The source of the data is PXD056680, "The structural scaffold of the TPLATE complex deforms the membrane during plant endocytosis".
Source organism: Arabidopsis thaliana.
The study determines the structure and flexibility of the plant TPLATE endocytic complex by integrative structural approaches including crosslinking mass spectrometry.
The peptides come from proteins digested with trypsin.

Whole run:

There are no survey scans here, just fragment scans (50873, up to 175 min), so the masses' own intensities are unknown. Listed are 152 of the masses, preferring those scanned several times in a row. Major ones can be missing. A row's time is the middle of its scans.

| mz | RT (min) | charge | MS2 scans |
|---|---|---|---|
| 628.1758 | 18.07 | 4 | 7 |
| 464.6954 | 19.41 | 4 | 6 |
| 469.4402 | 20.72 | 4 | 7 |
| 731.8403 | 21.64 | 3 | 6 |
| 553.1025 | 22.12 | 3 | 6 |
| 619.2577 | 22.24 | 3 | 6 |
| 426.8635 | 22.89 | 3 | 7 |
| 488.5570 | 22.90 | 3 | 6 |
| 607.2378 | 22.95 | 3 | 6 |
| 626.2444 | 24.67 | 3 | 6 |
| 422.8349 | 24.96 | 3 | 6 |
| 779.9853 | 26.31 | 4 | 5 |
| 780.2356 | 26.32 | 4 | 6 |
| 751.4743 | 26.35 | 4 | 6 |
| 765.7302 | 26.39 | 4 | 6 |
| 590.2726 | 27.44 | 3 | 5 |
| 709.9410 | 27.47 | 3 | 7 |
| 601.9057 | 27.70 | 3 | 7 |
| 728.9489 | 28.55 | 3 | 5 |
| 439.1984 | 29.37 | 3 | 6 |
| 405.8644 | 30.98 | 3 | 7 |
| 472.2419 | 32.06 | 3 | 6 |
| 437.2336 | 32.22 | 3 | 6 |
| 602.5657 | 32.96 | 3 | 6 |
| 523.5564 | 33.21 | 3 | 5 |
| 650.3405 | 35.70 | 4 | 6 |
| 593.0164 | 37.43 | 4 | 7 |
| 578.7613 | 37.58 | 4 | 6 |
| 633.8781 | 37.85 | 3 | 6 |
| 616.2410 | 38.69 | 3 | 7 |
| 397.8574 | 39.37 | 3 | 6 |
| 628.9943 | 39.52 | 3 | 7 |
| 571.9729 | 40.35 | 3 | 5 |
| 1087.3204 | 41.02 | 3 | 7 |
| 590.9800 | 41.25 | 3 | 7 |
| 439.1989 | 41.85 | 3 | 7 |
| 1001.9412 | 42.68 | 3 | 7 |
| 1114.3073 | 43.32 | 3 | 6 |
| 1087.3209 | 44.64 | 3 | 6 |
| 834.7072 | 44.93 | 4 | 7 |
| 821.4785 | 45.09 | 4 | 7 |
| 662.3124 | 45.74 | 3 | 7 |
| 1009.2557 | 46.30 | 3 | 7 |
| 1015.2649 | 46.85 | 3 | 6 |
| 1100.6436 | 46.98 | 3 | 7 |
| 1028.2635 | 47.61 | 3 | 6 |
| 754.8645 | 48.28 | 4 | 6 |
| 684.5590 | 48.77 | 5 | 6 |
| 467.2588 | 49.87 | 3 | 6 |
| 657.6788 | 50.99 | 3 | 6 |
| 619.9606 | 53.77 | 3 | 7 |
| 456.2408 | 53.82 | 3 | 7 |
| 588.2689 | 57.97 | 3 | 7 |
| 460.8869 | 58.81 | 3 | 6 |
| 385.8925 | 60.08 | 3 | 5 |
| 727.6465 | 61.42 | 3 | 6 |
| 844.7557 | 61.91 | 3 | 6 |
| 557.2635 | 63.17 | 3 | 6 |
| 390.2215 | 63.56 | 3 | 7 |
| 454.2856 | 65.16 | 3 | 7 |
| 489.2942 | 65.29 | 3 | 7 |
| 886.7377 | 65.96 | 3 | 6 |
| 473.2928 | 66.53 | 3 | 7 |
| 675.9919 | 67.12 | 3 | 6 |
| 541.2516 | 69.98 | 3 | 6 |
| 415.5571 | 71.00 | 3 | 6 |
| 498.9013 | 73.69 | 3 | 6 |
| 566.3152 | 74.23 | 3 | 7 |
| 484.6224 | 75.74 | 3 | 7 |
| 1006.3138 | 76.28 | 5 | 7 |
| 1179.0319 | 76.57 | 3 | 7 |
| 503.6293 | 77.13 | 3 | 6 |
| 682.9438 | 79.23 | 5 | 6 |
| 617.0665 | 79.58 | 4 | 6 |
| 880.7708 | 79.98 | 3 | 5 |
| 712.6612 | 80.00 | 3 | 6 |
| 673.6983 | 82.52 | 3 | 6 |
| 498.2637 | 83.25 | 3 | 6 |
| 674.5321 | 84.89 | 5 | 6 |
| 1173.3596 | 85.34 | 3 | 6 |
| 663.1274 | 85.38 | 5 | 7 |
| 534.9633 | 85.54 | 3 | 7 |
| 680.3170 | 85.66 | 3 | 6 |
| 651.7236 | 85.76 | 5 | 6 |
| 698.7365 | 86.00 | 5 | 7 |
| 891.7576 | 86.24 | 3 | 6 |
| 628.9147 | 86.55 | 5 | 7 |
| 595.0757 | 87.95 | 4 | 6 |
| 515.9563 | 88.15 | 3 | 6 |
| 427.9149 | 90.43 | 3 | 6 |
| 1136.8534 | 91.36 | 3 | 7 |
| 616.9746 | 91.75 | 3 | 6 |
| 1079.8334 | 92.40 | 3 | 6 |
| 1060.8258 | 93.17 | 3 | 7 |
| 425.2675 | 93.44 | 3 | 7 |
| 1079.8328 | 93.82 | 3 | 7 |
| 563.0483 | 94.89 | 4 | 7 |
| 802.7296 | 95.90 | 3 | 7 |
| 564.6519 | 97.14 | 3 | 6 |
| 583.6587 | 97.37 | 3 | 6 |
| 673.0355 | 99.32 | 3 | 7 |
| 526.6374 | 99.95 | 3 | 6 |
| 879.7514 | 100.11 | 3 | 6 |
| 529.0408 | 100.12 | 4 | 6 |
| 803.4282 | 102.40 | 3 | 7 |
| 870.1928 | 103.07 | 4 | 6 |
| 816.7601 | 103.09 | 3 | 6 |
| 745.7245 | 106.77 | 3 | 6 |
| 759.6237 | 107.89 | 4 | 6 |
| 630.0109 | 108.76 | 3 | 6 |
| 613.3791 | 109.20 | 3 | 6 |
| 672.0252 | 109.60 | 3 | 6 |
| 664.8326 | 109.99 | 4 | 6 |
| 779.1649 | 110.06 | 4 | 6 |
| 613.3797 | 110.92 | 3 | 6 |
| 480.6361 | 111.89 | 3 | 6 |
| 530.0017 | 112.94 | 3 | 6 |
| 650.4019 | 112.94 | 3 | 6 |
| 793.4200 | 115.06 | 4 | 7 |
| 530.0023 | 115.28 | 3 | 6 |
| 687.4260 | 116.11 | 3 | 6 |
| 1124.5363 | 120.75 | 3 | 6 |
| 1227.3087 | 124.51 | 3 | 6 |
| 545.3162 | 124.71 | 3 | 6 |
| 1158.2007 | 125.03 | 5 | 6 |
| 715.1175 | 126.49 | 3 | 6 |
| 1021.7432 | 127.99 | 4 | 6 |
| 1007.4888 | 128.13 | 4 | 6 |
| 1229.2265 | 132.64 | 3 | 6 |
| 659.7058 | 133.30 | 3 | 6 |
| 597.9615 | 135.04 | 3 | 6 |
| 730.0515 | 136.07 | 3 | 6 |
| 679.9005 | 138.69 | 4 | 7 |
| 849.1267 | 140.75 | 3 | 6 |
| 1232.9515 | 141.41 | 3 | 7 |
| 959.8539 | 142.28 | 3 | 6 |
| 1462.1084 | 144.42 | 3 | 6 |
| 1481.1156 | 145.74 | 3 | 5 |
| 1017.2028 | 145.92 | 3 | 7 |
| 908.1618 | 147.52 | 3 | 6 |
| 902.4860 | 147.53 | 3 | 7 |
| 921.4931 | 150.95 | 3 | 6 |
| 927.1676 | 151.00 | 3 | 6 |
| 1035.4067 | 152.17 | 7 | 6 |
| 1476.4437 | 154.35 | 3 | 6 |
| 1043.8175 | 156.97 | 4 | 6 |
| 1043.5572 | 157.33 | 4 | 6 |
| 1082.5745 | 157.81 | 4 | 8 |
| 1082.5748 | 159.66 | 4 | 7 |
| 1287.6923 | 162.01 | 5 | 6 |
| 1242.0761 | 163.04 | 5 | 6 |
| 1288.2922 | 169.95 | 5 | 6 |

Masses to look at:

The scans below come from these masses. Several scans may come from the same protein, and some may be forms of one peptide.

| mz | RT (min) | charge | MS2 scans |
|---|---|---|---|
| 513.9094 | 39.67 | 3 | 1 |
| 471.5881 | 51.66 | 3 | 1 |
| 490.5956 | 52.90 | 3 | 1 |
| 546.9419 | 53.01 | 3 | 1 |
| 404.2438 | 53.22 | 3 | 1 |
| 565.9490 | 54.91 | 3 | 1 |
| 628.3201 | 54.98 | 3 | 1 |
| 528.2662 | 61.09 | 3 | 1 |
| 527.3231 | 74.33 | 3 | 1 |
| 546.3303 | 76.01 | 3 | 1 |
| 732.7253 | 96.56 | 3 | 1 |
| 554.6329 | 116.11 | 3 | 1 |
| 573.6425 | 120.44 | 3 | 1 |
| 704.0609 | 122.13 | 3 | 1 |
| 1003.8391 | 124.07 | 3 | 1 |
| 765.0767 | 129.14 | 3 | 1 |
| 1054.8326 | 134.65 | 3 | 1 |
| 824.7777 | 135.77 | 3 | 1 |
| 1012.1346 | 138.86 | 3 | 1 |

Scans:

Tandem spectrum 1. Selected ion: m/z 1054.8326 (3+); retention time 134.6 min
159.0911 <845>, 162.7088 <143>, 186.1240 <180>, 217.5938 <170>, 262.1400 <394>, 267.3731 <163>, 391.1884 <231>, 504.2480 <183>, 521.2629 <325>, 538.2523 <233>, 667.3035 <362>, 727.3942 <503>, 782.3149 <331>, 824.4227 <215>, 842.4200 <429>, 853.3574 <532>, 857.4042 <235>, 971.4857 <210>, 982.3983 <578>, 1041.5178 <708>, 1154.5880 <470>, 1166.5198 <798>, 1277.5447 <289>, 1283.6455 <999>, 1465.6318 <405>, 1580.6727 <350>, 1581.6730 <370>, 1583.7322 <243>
Proposed peptides: {"[Carbamidomethyl]-KIEDAIDQAIEWLDGNQLAEADEFEDK": "90%"}
Protein: Heat shock 70 kDa protein 4 (HSP70-4, Q9LHA8)
Interpreted peaks: 159.0911 [imm. W]; 186.1240 [b1]; 262.1400 [y2]; 391.1884 [y3]; 521.2629 [b9++]; 538.2523 [y4]; 667.3035 [y5]; 727.3942 [b6]; 782.3149 [y6]; 824.4227 [b7-H2O]; 842.4200 [b7]; 853.3574 [y7]; 982.3983 [y8]; 1041.5178 [b9]; 1154.5880 [b10]; 1166.5198 [y10]; 1277.5447 [y11-NH3]; 1283.6455 [b11]; 1465.6318 [y13]; 1580.6727 [y14]; 1581.6730 [y14 isotope]

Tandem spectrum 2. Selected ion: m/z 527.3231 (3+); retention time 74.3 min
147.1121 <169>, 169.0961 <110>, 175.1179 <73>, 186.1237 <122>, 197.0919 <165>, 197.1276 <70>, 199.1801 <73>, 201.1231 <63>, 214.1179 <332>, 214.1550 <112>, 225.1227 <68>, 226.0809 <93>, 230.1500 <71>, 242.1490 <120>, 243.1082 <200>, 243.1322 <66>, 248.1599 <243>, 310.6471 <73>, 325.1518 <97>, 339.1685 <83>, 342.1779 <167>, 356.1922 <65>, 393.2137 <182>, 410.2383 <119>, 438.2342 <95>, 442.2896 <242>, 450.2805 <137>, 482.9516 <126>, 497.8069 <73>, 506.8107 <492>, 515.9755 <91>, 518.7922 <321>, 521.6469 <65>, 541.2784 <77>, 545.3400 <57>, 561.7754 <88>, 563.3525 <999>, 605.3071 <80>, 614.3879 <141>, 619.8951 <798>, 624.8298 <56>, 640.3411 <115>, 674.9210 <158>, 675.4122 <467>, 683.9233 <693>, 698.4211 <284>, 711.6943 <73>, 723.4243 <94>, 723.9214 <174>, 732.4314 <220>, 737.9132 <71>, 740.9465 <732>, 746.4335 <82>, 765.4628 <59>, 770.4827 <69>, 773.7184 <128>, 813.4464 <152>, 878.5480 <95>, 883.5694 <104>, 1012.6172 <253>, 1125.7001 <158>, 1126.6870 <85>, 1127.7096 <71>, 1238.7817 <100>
Proposed peptides: {"VNQLIEIRPGIVTK": "99%"}
Protein: protein-synthesizing GTPase (At1g04170, A0A384KBB6)
Interpreted peaks: 147.1121 [y1]; 186.1237 [a2]; 197.0919 [b2-NH3]; 201.1231 [int. VT]; 214.1179 [b2]; 214.1550 [int. QL-CO]; 225.1227 [int. IE-H2O]; 230.1500 [y2-H2O]; 242.1490 [int. QL]; 243.1082 [int. NQ]; 243.1322 [int. IE]; 248.1599 [y2]; 325.1518 [b3-NH3]; 342.1779 [b3]; 356.1922 [int. NQL]; 438.2342 [b4-NH3]; 442.2896 [y8++]; 497.8069 [y9-H2O++]; 506.8107 [y9++]; 521.6469 [parent-NH3+++]; 563.3525 [y10++]; 614.3879 [y6]; 619.8951 [y11++]; 674.9210 [y12-H2O++]; 675.4122 [y12-NH3++]; 683.9233 [y12++]; 732.4314 [y13-NH3++]; 740.9465 [y13++]; 770.4827 [y7]; 883.5694 [y8]; 1012.6172 [y9]; 1125.7001 [y10]; 1238.7817 [y11]

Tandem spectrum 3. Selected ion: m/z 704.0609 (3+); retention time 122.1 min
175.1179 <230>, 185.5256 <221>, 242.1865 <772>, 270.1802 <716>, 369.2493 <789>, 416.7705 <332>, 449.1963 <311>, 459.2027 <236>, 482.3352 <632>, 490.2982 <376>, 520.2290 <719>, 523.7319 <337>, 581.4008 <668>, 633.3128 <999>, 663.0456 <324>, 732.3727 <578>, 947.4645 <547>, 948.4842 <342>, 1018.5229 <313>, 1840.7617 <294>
Proposed peptides: {"[Carbamidomethyl]-VIVLVPTAELASQVLANC[Carbamidomethyl]R": "75%"}
Protein: DEAD-box ATP-dependent RNA helicase 50 (RH50, Q8GUG7), if the peptide is right
Interpreted peaks: 175.1179 [y1]; 242.1865 [a2]; 270.1802 [b2]; 369.2493 [b3]; 449.1963 [y3]; 459.2027 [int. LANC[Carbamidomethyl]]; 482.3352 [b4]; 520.2290 [y4]; 581.4008 [b5]; 633.3128 [y5]; 732.3727 [y6]; 947.4645 [y8]; 1018.5229 [y9]

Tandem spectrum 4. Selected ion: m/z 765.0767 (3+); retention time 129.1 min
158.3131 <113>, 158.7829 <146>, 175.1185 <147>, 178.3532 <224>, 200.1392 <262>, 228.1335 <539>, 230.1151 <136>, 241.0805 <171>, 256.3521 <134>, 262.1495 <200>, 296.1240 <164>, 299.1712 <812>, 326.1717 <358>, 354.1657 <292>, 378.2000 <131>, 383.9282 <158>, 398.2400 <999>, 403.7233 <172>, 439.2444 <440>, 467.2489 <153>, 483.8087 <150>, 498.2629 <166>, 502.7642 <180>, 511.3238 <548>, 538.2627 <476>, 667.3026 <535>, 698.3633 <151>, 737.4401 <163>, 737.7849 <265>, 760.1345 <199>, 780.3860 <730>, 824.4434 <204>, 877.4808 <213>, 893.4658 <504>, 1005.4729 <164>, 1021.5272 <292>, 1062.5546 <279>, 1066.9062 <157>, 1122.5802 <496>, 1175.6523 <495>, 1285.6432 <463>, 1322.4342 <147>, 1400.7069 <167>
Proposed peptides: {"[Carbamidomethyl]-VAAVLPESALYTQLLEFESR": "70%"}
Protein: At3g01890 (SWP73A, Q147F4), if the peptide is right
Interpreted peaks: 175.1185 [y1]; 200.1392 [a2]; 228.1335 [b2]; 230.1151 [int. TQ]; 262.1495 [y2]; 299.1712 [b3]; 378.2000 [int. LYT]; 398.2400 [b4]; 502.7642 [y8-NH3++]; 511.3238 [b5]; 538.2627 [y4]; 667.3026 [y5]; 780.3860 [y6]; 824.4434 [b8]; 877.4808 [b9-H2O]; 893.4658 [y7]; 1021.5272 [y8]; 1122.5802 [y9]; 1285.6432 [y10]

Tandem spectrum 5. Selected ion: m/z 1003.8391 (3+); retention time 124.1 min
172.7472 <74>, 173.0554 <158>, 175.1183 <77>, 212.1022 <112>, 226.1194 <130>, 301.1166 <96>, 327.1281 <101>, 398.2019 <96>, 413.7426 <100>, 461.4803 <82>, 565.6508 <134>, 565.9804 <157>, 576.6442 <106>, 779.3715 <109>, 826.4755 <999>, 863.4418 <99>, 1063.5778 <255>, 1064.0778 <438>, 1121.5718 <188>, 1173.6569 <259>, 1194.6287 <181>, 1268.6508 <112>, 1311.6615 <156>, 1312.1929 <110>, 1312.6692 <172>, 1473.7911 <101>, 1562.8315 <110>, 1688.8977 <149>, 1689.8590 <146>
Proposed peptides: {"DGAGSSFFDPNILSQNSVSFIPESLRPK": "90%"}
Protein: Transcription regulator (NOT1, F4HVV6)
Interpreted peaks: 173.0554 [b2]; 212.1022 [int. PN]; 301.1166 [b4]; 327.1281 [int. DPN]; 413.7426 [y7++]; 826.4755 [y7]; 1063.5778 [y19++]; 1064.0778 [y19++ isotope]; 1173.6569 [y10]; 1194.6287 [y21++]; 1311.6615 [y23++]; 1473.7911 [y13]; 1688.8977 [y15]

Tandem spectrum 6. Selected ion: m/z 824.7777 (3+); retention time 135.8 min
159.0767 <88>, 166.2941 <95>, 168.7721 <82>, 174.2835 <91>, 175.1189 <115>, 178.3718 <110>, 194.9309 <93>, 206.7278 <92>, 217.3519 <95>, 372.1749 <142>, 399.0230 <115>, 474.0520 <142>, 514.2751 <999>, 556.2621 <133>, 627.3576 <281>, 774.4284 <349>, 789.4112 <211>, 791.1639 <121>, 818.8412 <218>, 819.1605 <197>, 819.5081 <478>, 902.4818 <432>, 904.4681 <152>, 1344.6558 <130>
Proposed peptides: {"LLSAEFQPSLEELIQFLPQNR": "90%"}
Protein: DEAD-box ATP-dependent RNA helicase 12 (RH12, Q9M2E0)
Interpreted peaks: 159.0767 [int. SA]; 175.1189 [y1]; 372.1749 [int. LEE]; 514.2751 [y4]; 556.2621 [int. PSLEE]; 627.3576 [y5]; 774.4284 [y6]; 789.4112 [b7]; 902.4818 [y7]; 1344.6558 [b12]

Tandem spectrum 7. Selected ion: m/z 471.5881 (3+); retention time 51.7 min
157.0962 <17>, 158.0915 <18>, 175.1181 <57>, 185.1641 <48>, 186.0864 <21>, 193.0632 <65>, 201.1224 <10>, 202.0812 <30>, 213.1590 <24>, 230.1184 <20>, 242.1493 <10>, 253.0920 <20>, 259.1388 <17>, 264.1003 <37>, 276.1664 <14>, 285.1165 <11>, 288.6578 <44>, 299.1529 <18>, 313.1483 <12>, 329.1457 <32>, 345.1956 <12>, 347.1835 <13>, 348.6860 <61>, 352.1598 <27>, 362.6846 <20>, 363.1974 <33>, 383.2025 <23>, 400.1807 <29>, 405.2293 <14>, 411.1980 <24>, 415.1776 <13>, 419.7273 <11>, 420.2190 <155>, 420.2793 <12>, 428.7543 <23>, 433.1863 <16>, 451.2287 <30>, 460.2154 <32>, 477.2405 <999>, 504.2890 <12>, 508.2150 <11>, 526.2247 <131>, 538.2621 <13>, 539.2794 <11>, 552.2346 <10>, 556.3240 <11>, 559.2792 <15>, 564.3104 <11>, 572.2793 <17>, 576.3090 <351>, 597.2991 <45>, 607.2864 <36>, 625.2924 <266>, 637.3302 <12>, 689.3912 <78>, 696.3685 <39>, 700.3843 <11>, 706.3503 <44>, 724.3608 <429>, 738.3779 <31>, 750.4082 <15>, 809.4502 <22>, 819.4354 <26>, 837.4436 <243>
Proposed peptides: {"SSVHDVVLVGGSTR": "99%"}
Protein: Heat shock 70 kDa protein 4 (HSP70-4, Q9LHA8) (or a close relative)
Interpreted peaks: 157.0962 [int. VG]; 158.0915 [y1-NH3]; 175.1181 [y1]; 185.1641 [int. VL-CO]; 202.0812 [int. GGS]; 213.1590 [int. VL]; 230.1184 [y5-H2O++]; 253.0920 [int. HD]; 259.1388 [y2-NH3]; 276.1664 [y2]; 288.6578 [y6++]; 313.1483 [b6++]; 345.1956 [y7++]; 352.1598 [int. VHD]; 362.6846 [b7++]; 363.1974 [y3]; 383.2025 [a4]; 411.1980 [b4]; 420.2190 [y4]; 451.2287 [int. VHDV]; 460.2154 [y5-NH3]; 477.2405 [y5]; 508.2150 [b5-H2O]; 526.2247 [b5]; 559.2792 [y6-NH3]; 576.3090 [y6]; 597.2991 [a6]; 607.2864 [b6-H2O]; 625.2924 [b6]; 689.3912 [y7]; 696.3685 [a7]; 706.3503 [b7-H2O]; 724.3608 [b7]; 809.4502 [a8]; 819.4354 [b8-H2O]; 837.4436 [b8]

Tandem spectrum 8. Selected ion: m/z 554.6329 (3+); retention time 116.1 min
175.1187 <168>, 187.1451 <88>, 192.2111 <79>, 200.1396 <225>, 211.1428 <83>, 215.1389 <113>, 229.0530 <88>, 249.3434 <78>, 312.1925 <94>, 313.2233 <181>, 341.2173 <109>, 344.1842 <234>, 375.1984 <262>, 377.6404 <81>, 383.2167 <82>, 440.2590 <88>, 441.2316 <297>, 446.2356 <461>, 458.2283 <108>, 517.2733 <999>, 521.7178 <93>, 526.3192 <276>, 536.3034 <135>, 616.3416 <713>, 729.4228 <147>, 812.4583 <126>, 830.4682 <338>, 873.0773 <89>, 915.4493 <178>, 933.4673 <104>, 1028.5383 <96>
Proposed peptides: {"FGSALNIETLVAAAER": "90%"}
Protein: Transcription regulator (NOT1, F4HVV6)
Interpreted peaks: 175.1187 [y1]; 187.1451 [int. TL-CO]; 215.1389 [int. TL]; 341.2173 [int. LNI]; 344.1842 [int. IET]; 375.1984 [y3]; 446.2356 [y4]; 517.2733 [y5]; 616.3416 [y6]; 729.4228 [y7]; 812.4583 [y8-H2O]; 830.4682 [y8]; 915.4493 [b9-H2O]; 933.4673 [b9]; 1028.5383 [b10-H2O]

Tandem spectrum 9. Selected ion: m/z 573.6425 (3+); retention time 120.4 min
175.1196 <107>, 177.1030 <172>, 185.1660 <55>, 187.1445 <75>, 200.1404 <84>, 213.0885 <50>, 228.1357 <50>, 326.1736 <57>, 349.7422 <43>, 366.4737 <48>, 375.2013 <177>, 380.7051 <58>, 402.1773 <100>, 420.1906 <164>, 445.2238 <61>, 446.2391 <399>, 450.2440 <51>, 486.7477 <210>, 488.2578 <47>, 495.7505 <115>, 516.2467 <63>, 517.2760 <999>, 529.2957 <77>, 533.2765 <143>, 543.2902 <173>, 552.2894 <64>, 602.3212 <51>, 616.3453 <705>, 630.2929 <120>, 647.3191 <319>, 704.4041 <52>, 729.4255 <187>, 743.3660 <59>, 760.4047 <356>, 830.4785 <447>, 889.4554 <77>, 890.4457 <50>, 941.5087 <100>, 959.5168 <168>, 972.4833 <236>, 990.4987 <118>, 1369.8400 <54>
Proposed peptides: no confident match

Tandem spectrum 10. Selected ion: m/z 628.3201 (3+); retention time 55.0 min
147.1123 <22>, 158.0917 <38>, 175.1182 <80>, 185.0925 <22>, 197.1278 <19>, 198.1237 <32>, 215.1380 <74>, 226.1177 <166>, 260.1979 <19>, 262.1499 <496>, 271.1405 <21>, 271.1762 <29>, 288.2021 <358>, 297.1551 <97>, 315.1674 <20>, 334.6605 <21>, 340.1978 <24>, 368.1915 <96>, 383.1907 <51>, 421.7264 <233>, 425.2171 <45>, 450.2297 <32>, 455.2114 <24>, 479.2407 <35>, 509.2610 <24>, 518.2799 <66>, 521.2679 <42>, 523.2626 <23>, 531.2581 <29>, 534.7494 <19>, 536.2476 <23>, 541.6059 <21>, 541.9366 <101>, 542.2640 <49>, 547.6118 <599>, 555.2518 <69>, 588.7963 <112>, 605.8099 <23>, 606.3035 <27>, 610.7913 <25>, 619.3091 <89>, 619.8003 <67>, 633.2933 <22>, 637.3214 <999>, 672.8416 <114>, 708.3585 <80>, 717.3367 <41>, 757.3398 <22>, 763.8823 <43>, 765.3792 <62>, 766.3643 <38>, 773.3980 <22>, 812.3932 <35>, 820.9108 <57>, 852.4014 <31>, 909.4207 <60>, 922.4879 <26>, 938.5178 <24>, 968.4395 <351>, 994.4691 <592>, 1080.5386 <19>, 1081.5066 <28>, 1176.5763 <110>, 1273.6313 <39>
Proposed peptides: {"ELPQAAPPGLGSPHQNNR": "99%"}
Protein: GATA transcription factor 28 (GATA28, Q8H1G0)
Interpreted peaks: 158.0917 [y1-NH3]; 175.1182 [y1]; 215.1380 [a2]; 271.1405 [int. QAA]; 297.1551 [int. PQA]; 334.6605 [y5++]; 368.1915 [int. PQAA]; 383.1907 [y6++]; 450.2297 [b4-H2O]; 455.2114 [y8++]; 521.2679 [b5-H2O]; 531.2581 [y4]; 547.6118 [y16+++]; 588.7963 [y11++]; 637.3214 [y12++]; 672.8416 [y13++]; 708.3585 [y14++]; 763.8823 [y15-NH3++]; 765.3792 [y6]; 812.3932 [y16-NH3++]; 820.9108 [y16++]; 852.4014 [y7]; 909.4207 [y8]; 1176.5763 [y11]; 1273.6313 [y12]

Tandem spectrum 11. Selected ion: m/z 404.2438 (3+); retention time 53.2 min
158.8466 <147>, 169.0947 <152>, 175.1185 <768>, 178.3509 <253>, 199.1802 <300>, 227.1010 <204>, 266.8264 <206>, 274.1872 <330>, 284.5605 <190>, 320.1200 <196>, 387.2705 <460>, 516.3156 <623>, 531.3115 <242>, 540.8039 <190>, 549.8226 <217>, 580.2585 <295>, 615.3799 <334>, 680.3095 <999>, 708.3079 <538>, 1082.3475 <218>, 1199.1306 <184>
Proposed peptides: {"IKPEQVELVR": "95%"}
Protein: Elongator complex protein 3 (HAG3, Q93ZR1)
Interpreted peaks: 175.1185 [y1]; 274.1872 [y2]; 387.2705 [y3]; 516.3156 [y4]; 540.8039 [y9-NH3++]; 615.3799 [y5]

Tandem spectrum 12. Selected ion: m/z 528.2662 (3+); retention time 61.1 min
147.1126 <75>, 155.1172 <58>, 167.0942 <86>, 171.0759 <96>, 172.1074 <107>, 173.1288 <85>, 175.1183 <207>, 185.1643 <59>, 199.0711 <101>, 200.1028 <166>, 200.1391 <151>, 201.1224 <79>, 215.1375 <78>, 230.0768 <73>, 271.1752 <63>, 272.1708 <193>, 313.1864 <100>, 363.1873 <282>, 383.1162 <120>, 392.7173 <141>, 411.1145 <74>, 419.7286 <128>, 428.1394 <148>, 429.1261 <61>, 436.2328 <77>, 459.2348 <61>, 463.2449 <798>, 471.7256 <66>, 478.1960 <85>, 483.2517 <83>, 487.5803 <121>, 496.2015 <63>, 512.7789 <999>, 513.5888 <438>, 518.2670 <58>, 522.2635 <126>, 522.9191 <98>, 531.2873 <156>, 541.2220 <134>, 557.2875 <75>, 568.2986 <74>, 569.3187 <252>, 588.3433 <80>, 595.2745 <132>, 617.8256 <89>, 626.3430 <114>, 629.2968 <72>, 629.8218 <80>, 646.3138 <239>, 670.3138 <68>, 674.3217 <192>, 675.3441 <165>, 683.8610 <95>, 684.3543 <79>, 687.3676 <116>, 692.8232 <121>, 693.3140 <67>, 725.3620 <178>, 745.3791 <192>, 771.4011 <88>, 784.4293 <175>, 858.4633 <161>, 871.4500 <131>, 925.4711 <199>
Proposed peptides: {"ESDNLVSLH[Carbamidomethyl]DQIR": "90%"}
Protein: Vacuolar protein sorting-associated protein 52 A (VPS52, Q94KD3)
Interpreted peaks: 173.1288 [int. SL-CO]; 175.1183 [y1]; 199.0711 [b2-H2O]; 201.1224 [int. SL]; 230.0768 [int. DN]; 271.1752 [y2-NH3]; 363.1873 [y5++]; 419.7286 [y6++]; 428.1394 [b4-H2O]; 429.1261 [b4-NH3]; 463.2449 [y7++]; 512.7789 [y8++]; 522.2635 [parent-H2O+++]; 531.2873 [y4]; 541.2220 [b5-H2O]; 569.3187 [y9++]; 617.8256 [y10-NH3++]; 626.3430 [y10++]; 675.3441 [y11-NH3++]; 683.8610 [y11++]; 725.3620 [y5]

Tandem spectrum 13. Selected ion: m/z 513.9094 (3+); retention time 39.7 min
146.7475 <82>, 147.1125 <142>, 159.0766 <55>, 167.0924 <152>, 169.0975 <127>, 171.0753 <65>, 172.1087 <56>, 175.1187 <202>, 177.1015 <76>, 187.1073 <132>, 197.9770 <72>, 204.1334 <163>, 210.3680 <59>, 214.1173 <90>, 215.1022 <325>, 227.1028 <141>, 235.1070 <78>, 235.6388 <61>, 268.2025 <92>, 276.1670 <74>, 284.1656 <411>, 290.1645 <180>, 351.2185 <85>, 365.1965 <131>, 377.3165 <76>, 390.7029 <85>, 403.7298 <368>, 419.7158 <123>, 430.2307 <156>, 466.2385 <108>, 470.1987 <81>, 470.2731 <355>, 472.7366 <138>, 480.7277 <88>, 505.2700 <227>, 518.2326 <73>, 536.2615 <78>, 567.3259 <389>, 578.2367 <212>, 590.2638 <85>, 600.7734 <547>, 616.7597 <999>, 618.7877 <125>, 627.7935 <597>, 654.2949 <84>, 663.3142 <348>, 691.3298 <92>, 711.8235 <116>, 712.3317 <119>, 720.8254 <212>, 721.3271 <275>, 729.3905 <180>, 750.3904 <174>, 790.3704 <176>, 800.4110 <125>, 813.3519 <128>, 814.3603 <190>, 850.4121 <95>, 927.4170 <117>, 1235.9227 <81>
Proposed peptides: {"VDAPETHTVC[Carbamidomethyl]PEGK": "99%"}
Protein: E3 ubiquitin-protein ligase CSU1 (CSU1, Q9SY88)
Interpreted peaks: 147.1125 [y1]; 167.0924 [y3++]; 187.1073 [a2]; 204.1334 [y2]; 215.1022 [b2]; 430.2307 [y4]; 590.2638 [y5]; 618.7877 [y11-H2O++]; 627.7935 [y11++]; 654.2949 [y12-H2O++]; 663.3142 [y12++]; 711.8235 [y13-H2O++]; 712.3317 [y13-H2O++ isotope]; 720.8254 [y13++]; 721.3271 [y13++ isotope]; 790.3704 [y7]

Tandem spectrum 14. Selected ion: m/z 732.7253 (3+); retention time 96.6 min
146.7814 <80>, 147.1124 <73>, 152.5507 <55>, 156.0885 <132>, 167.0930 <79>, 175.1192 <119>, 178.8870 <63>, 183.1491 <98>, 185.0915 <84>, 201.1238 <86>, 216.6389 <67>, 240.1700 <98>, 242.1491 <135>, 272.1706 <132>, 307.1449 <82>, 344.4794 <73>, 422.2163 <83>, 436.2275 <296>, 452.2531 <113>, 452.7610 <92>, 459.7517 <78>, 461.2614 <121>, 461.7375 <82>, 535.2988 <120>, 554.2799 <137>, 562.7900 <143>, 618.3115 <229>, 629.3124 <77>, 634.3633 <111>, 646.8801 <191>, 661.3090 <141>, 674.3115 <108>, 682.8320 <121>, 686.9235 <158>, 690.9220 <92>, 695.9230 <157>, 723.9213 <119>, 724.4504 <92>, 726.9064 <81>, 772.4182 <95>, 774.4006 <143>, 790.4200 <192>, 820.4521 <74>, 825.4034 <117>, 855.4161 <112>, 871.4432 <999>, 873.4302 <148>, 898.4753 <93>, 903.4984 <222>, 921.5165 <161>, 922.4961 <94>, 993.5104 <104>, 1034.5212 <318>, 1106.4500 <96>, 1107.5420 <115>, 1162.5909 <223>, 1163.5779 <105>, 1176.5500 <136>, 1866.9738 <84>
Proposed peptides: {"[Carbamidomethyl]-GHAVLVSSLLQYPLTQC[Carbamidomethyl]PR": "40%", "GH[Carbamidomethyl]AVLVSSLLQYPLTQC[Carbamidomethyl]PR": "35%"}
These differ only in where the modification sits.
Protein: Transcription regulator (NOT1, F4HVV6), if the peptide is right
Interpreted peaks, taking the likeliest candidate: 175.1192 [y1]; 201.1238 [int. SL]; 242.1491 [int. LQ]; 272.1706 [y2]; 422.2163 [b4]; 436.2275 [y7++]; 452.2531 [b9-H2O++]; 461.2614 [b9++]; 535.2988 [b5]; 634.3633 [b6]; 661.3090 [y5]; 774.4006 [y6]; 790.4200 [b8-H2O]; 871.4432 [y7]; 903.4984 [b9-H2O]; 921.5165 [b9]; 1034.5212 [y8]

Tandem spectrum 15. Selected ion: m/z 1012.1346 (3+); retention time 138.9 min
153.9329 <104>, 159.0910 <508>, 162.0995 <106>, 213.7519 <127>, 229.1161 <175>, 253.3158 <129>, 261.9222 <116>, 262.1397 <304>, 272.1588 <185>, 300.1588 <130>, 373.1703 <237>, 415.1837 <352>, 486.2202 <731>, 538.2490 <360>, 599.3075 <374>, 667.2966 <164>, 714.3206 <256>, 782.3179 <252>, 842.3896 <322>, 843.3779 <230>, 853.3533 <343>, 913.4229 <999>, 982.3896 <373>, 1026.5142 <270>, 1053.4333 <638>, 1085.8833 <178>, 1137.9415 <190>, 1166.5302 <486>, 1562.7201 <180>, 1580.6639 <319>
Against scan 1, this peptide measures about 128.09 Da lighter. Shared peaks include scan 1's y2, y4, y5, y6, y7, y8, y10 and y14. Moved by the same mass: that scan's b6 to 599.3075 (b5 here), b7 to 714.3206 (b6 here), b9 to 913.4229 (b8 here), b10 to 1026.5142 (b9 here).
Proposed peptides: {"[Carbamidomethyl]-IEDAIDQAIEWLDGNQLAEADEFEDK": "75%"}
Protein: Heat shock 70 kDa protein 4 (HSP70-4, Q9LHA8), if the peptide is right
Interpreted peaks: 159.0910 [imm. W]; 229.1161 [int. ID]; 262.1397 [y2]; 272.1588 [a2]; 300.1588 [b2]; 373.1703 [y3-H2O]; 415.1837 [b3]; 486.2202 [b4]; 538.2490 [y4]; 599.3075 [b5]; 667.2966 [y5]; 714.3206 [b6]; 782.3179 [y6]; 842.3896 [b7]; 853.3533 [y7]; 913.4229 [b8]; 982.3896 [y8]; 1026.5142 [b9]; 1053.4333 [y9]; 1166.5302 [y10]; 1580.6639 [y14]

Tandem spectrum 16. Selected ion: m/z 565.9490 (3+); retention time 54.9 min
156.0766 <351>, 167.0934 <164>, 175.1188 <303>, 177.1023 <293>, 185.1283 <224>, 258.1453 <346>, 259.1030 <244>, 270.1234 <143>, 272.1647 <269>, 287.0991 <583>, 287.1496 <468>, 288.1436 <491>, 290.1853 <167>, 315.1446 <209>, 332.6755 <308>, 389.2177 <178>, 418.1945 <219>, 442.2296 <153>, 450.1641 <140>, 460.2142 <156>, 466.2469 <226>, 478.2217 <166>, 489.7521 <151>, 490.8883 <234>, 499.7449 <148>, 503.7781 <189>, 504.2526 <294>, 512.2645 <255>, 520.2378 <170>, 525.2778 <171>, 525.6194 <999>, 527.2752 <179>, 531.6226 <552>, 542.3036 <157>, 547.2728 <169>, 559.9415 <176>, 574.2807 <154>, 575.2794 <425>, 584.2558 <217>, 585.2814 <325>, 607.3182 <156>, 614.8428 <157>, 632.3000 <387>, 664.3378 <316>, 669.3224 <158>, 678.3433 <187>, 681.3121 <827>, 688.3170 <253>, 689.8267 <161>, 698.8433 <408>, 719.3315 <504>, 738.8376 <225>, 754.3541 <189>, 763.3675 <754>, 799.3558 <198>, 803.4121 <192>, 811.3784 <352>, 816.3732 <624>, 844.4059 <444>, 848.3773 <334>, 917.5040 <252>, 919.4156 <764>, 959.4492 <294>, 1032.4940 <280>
Proposed peptides: {"[Carbamidomethyl]-LENIHIAESGPSESR": "80%"}
Protein: Uncharacterized protein F15D2.28 (F15D2.28, Q9C7R4), if the peptide is right
Interpreted peaks: 175.1188 [y1]; 272.1647 [a2]; 288.1436 [y5++]; 332.6755 [b5++]; 389.2177 [b6++]; 460.2142 [y9++]; 478.2217 [y4]; 527.2752 [b4]; 559.9415 [parent-H2O+++]; 575.2794 [y5]; 585.2814 [y11++]; 632.3000 [y6]; 664.3378 [b5]; 698.8433 [y13++]; 719.3315 [y7]; 754.3541 [y14-H2O++]; 763.3675 [y14++]; 848.3773 [y8]; 919.4156 [y9]; 1032.4940 [y10]

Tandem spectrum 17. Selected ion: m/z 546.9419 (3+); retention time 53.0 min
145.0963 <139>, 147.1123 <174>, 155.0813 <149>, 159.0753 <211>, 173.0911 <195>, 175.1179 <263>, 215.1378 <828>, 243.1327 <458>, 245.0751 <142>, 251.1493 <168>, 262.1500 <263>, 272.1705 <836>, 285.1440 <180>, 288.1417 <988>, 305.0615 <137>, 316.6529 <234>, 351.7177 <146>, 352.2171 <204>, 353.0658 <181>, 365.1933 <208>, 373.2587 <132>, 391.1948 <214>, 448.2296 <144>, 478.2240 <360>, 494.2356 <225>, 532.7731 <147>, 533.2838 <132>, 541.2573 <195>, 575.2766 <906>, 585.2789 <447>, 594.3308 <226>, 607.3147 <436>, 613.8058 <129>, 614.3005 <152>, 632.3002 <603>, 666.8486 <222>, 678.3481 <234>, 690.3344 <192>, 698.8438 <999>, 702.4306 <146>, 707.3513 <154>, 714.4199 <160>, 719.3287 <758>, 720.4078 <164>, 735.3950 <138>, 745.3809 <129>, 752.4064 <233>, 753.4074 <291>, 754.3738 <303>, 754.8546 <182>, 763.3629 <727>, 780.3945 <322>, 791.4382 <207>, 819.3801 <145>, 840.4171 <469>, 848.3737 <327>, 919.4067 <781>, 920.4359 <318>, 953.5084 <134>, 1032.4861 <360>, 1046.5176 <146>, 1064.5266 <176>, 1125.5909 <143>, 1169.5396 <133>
Proposed peptides: {"LENIHIAESGPSESR": "99%"}
Protein: Uncharacterized protein F15D2.28 (F15D2.28, Q9C7R4)
Interpreted peaks: 155.0813 [int. GP]; 175.1179 [y1]; 215.1378 [a2]; 243.1327 [b2]; 251.1493 [int. IH]; 262.1500 [y2]; 288.1417 [y5++]; 316.6529 [y6++]; 365.1933 [int. NIH]; 391.1948 [y3]; 478.2240 [y4]; 494.2356 [int. ENIH]; 532.7731 [b10++]; 541.2573 [parent-NH3+++]; 575.2766 [y5]; 585.2789 [y11++]; 607.3147 [b5]; 632.3002 [y6]; 690.3344 [y13-NH3++]; 698.8438 [y13++]; 719.3287 [y7]; 720.4078 [b6]; 754.8546 [y14-NH3++]; 763.3629 [y14++]; 791.4382 [b7]; 848.3737 [y8]; 919.4067 [y9]; 1032.4861 [y10]; 1046.5176 [b10-H2O]; 1064.5266 [b10]; 1169.5396 [y11]

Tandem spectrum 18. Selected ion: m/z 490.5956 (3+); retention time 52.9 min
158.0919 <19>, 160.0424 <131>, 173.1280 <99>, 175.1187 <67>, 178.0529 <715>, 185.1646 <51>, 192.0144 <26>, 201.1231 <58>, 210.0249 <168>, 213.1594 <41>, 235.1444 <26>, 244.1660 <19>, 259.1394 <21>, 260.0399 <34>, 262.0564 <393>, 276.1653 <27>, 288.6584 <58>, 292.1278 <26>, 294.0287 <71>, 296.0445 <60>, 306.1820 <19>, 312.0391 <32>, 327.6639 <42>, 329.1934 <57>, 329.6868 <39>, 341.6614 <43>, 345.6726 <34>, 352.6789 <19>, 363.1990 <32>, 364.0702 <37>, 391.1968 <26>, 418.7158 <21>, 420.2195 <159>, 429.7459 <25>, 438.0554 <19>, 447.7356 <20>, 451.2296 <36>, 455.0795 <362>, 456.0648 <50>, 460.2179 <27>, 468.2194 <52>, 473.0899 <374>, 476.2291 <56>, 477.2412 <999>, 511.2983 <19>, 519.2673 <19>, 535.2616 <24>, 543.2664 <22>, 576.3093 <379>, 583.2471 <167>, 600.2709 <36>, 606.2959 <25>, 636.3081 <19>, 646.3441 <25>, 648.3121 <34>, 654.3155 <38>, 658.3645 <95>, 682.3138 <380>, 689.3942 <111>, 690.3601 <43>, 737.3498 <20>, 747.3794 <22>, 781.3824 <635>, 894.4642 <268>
Proposed peptides: {"SSVH[Carbamidomethyl]DVVLVGGSTR": "45%", "[Carbamidomethyl]-SSVHDVVLVGGSTR": "25%"}
These differ only in where the modification sits.
Protein: Heat shock 70 kDa protein 4 (HSP70-4, Q9LHA8) (or a close relative), if the peptide is right
Interpreted peaks, taking the likeliest candidate: 158.0919 [y1-NH3]; 175.1187 [y1]; 185.1646 [int. VL-CO]; 213.1594 [int. VL]; 259.1394 [y2-NH3]; 276.1653 [y2]; 288.6584 [y6++]; 292.1278 [b5++]; 341.6614 [b6++]; 363.1990 [y3]; 391.1968 [b7++]; 420.2195 [y4]; 447.7356 [b8++]; 460.2179 [y5-NH3]; 468.2194 [b4]; 477.2412 [y5]; 576.3093 [y6]; 583.2471 [b5]; 654.3155 [a6]; 682.3138 [b6]; 689.3942 [y7]; 781.3824 [b7]; 894.4642 [b8]

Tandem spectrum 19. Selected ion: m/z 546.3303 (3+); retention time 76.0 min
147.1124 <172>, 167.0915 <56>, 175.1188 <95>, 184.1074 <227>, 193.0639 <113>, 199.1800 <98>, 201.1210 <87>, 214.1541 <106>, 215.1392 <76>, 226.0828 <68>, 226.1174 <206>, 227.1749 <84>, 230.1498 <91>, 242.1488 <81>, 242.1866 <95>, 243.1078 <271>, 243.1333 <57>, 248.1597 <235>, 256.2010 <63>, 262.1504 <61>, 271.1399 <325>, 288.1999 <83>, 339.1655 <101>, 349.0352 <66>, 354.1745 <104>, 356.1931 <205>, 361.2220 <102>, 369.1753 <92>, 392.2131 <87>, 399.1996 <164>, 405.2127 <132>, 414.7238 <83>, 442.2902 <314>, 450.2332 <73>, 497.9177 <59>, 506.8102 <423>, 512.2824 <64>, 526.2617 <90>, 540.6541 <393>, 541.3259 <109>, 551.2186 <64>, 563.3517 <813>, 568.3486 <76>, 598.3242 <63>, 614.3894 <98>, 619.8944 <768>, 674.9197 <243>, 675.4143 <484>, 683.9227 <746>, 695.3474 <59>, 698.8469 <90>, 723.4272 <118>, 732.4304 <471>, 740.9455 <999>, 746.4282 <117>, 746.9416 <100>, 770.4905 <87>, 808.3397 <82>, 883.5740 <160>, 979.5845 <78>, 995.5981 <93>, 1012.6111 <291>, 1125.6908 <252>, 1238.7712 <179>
Relative to scan 2, this peptide measures about 57.02 Da heavier. Shared peaks include scan 2's y9, y9++, y10, y10++, y11, y11++, y12++ and y13++. Moved by the same mass: that scan's b2 to 271.1399, b3 to 399.1996.
Proposed peptides: {"[Carbamidomethyl]-VNQLIEIRPGIVTK": "80%"}
Protein: protein-synthesizing GTPase (At1g04170, A0A384KBB6), if the peptide is right
Interpreted peaks: 147.1124 [y1]; 199.1800 [int. LI-CO]; 201.1210 [int. VT]; 214.1541 [int. QL-CO]; 215.1392 [int. IE-CO]; 227.1749 [int. LI]; 230.1498 [y2-H2O]; 242.1488 [int. QL]; 243.1078 [int. NQ]; 243.1333 [int. IE]; 248.1597 [y2]; 271.1399 [b2]; 356.1931 [int. NQL]; 399.1996 [b3]; 442.2902 [y8++]; 506.8102 [y9++]; 512.2824 [b4]; 540.6541 [parent-NH3+++]; 563.3517 [y10++]; 614.3894 [y6]; 619.8944 [y11++]; 674.9197 [y12-H2O++]; 675.4143 [y12-NH3++]; 683.9227 [y12++]; 732.4304 [y13-NH3++]; 740.9455 [y13++]; 770.4905 [y7]; 883.5740 [y8]; 995.5981 [y9-NH3]; 1012.6111 [y9]; 1125.6908 [y10]; 1238.7712 [y11]

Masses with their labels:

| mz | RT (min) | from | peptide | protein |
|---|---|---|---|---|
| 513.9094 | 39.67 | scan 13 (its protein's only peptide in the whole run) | VDAPETHTVC[Carbamidomethyl]PEGK | CSU1 (rests on one peptide) |
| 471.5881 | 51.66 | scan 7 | SSVHDVVLVGGSTR | HSP70-4 (or a close relative) |
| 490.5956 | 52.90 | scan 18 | SSVH[Carbamidomethyl]DVVLVGGSTR (only a guess) | HSP70-4 (or a close relative), if the peptide is right |
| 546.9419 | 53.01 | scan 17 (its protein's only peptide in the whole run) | LENIHIAESGPSESR | F15D2.28 (rests on one peptide) |
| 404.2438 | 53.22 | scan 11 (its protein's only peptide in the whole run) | IKPEQVELVR | HAG3 (rests on one peptide) |
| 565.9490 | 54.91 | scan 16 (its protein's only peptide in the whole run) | [Carbamidomethyl]-LENIHIAESGPSESR (uncertain) | F15D2.28, if the peptide is right (rests on one peptide) |
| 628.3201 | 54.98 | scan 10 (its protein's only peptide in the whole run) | ELPQAAPPGLGSPHQNNR | GATA28 (rests on one peptide) |
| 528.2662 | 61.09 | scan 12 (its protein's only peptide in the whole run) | ESDNLVSLH[Carbamidomethyl]DQIR | VPS52 (rests on one peptide) |
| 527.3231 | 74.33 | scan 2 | VNQLIEIRPGIVTK | protein-synthesizing GTPase (A0A384KBB6) |
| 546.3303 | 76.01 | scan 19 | [Carbamidomethyl]-VNQLIEIRPGIVTK (uncertain) | protein-synthesizing GTPase (A0A384KBB6), if the peptide is right |
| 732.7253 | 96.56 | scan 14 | [Carbamidomethyl]-GHAVLVSSLLQYPLTQC[Carbamidomethyl]PR (only a guess) | NOT1, if the peptide is right |
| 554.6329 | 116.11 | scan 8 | FGSALNIETLVAAAER | NOT1 |
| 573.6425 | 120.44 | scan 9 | no label | - |
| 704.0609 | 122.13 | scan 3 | [Carbamidomethyl]-VIVLVPTAELASQVLANC[Carbamidomethyl]R (uncertain) | RH50, if the peptide is right |
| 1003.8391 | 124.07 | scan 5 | DGAGSSFFDPNILSQNSVSFIPESLRPK | NOT1 |
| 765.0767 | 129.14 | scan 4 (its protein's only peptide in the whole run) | [Carbamidomethyl]-VAAVLPESALYTQLLEFESR (uncertain) | SWP73A, if the peptide is right (rests on one peptide) |
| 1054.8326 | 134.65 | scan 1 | [Carbamidomethyl]-KIEDAIDQAIEWLDGNQLAEADEFEDK | HSP70-4 |
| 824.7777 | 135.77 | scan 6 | LLSAEFQPSLEELIQFLPQNR | RH12 |
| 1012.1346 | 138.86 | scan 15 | [Carbamidomethyl]-IEDAIDQAIEWLDGNQLAEADEFEDK (uncertain) | HSP70-4, if the peptide is right |

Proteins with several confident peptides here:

- Scans 1 and 7: 2 peptides of Heat shock 70 kDa protein 4 (HSP70-4, Q9LHA8). These scans cover residues 335-348 and 575-601 of its 650 residues. 1 of the peptides could also come from a close relative. Scans 15 and 18 may belong here too.
- Scans 5 and 8: 2 peptides of Transcription regulator (NOT1, F4HVV6). These scans cover residues 975-990 and 1484-1511 of its 2431 residues. Scan 14 may belong here too.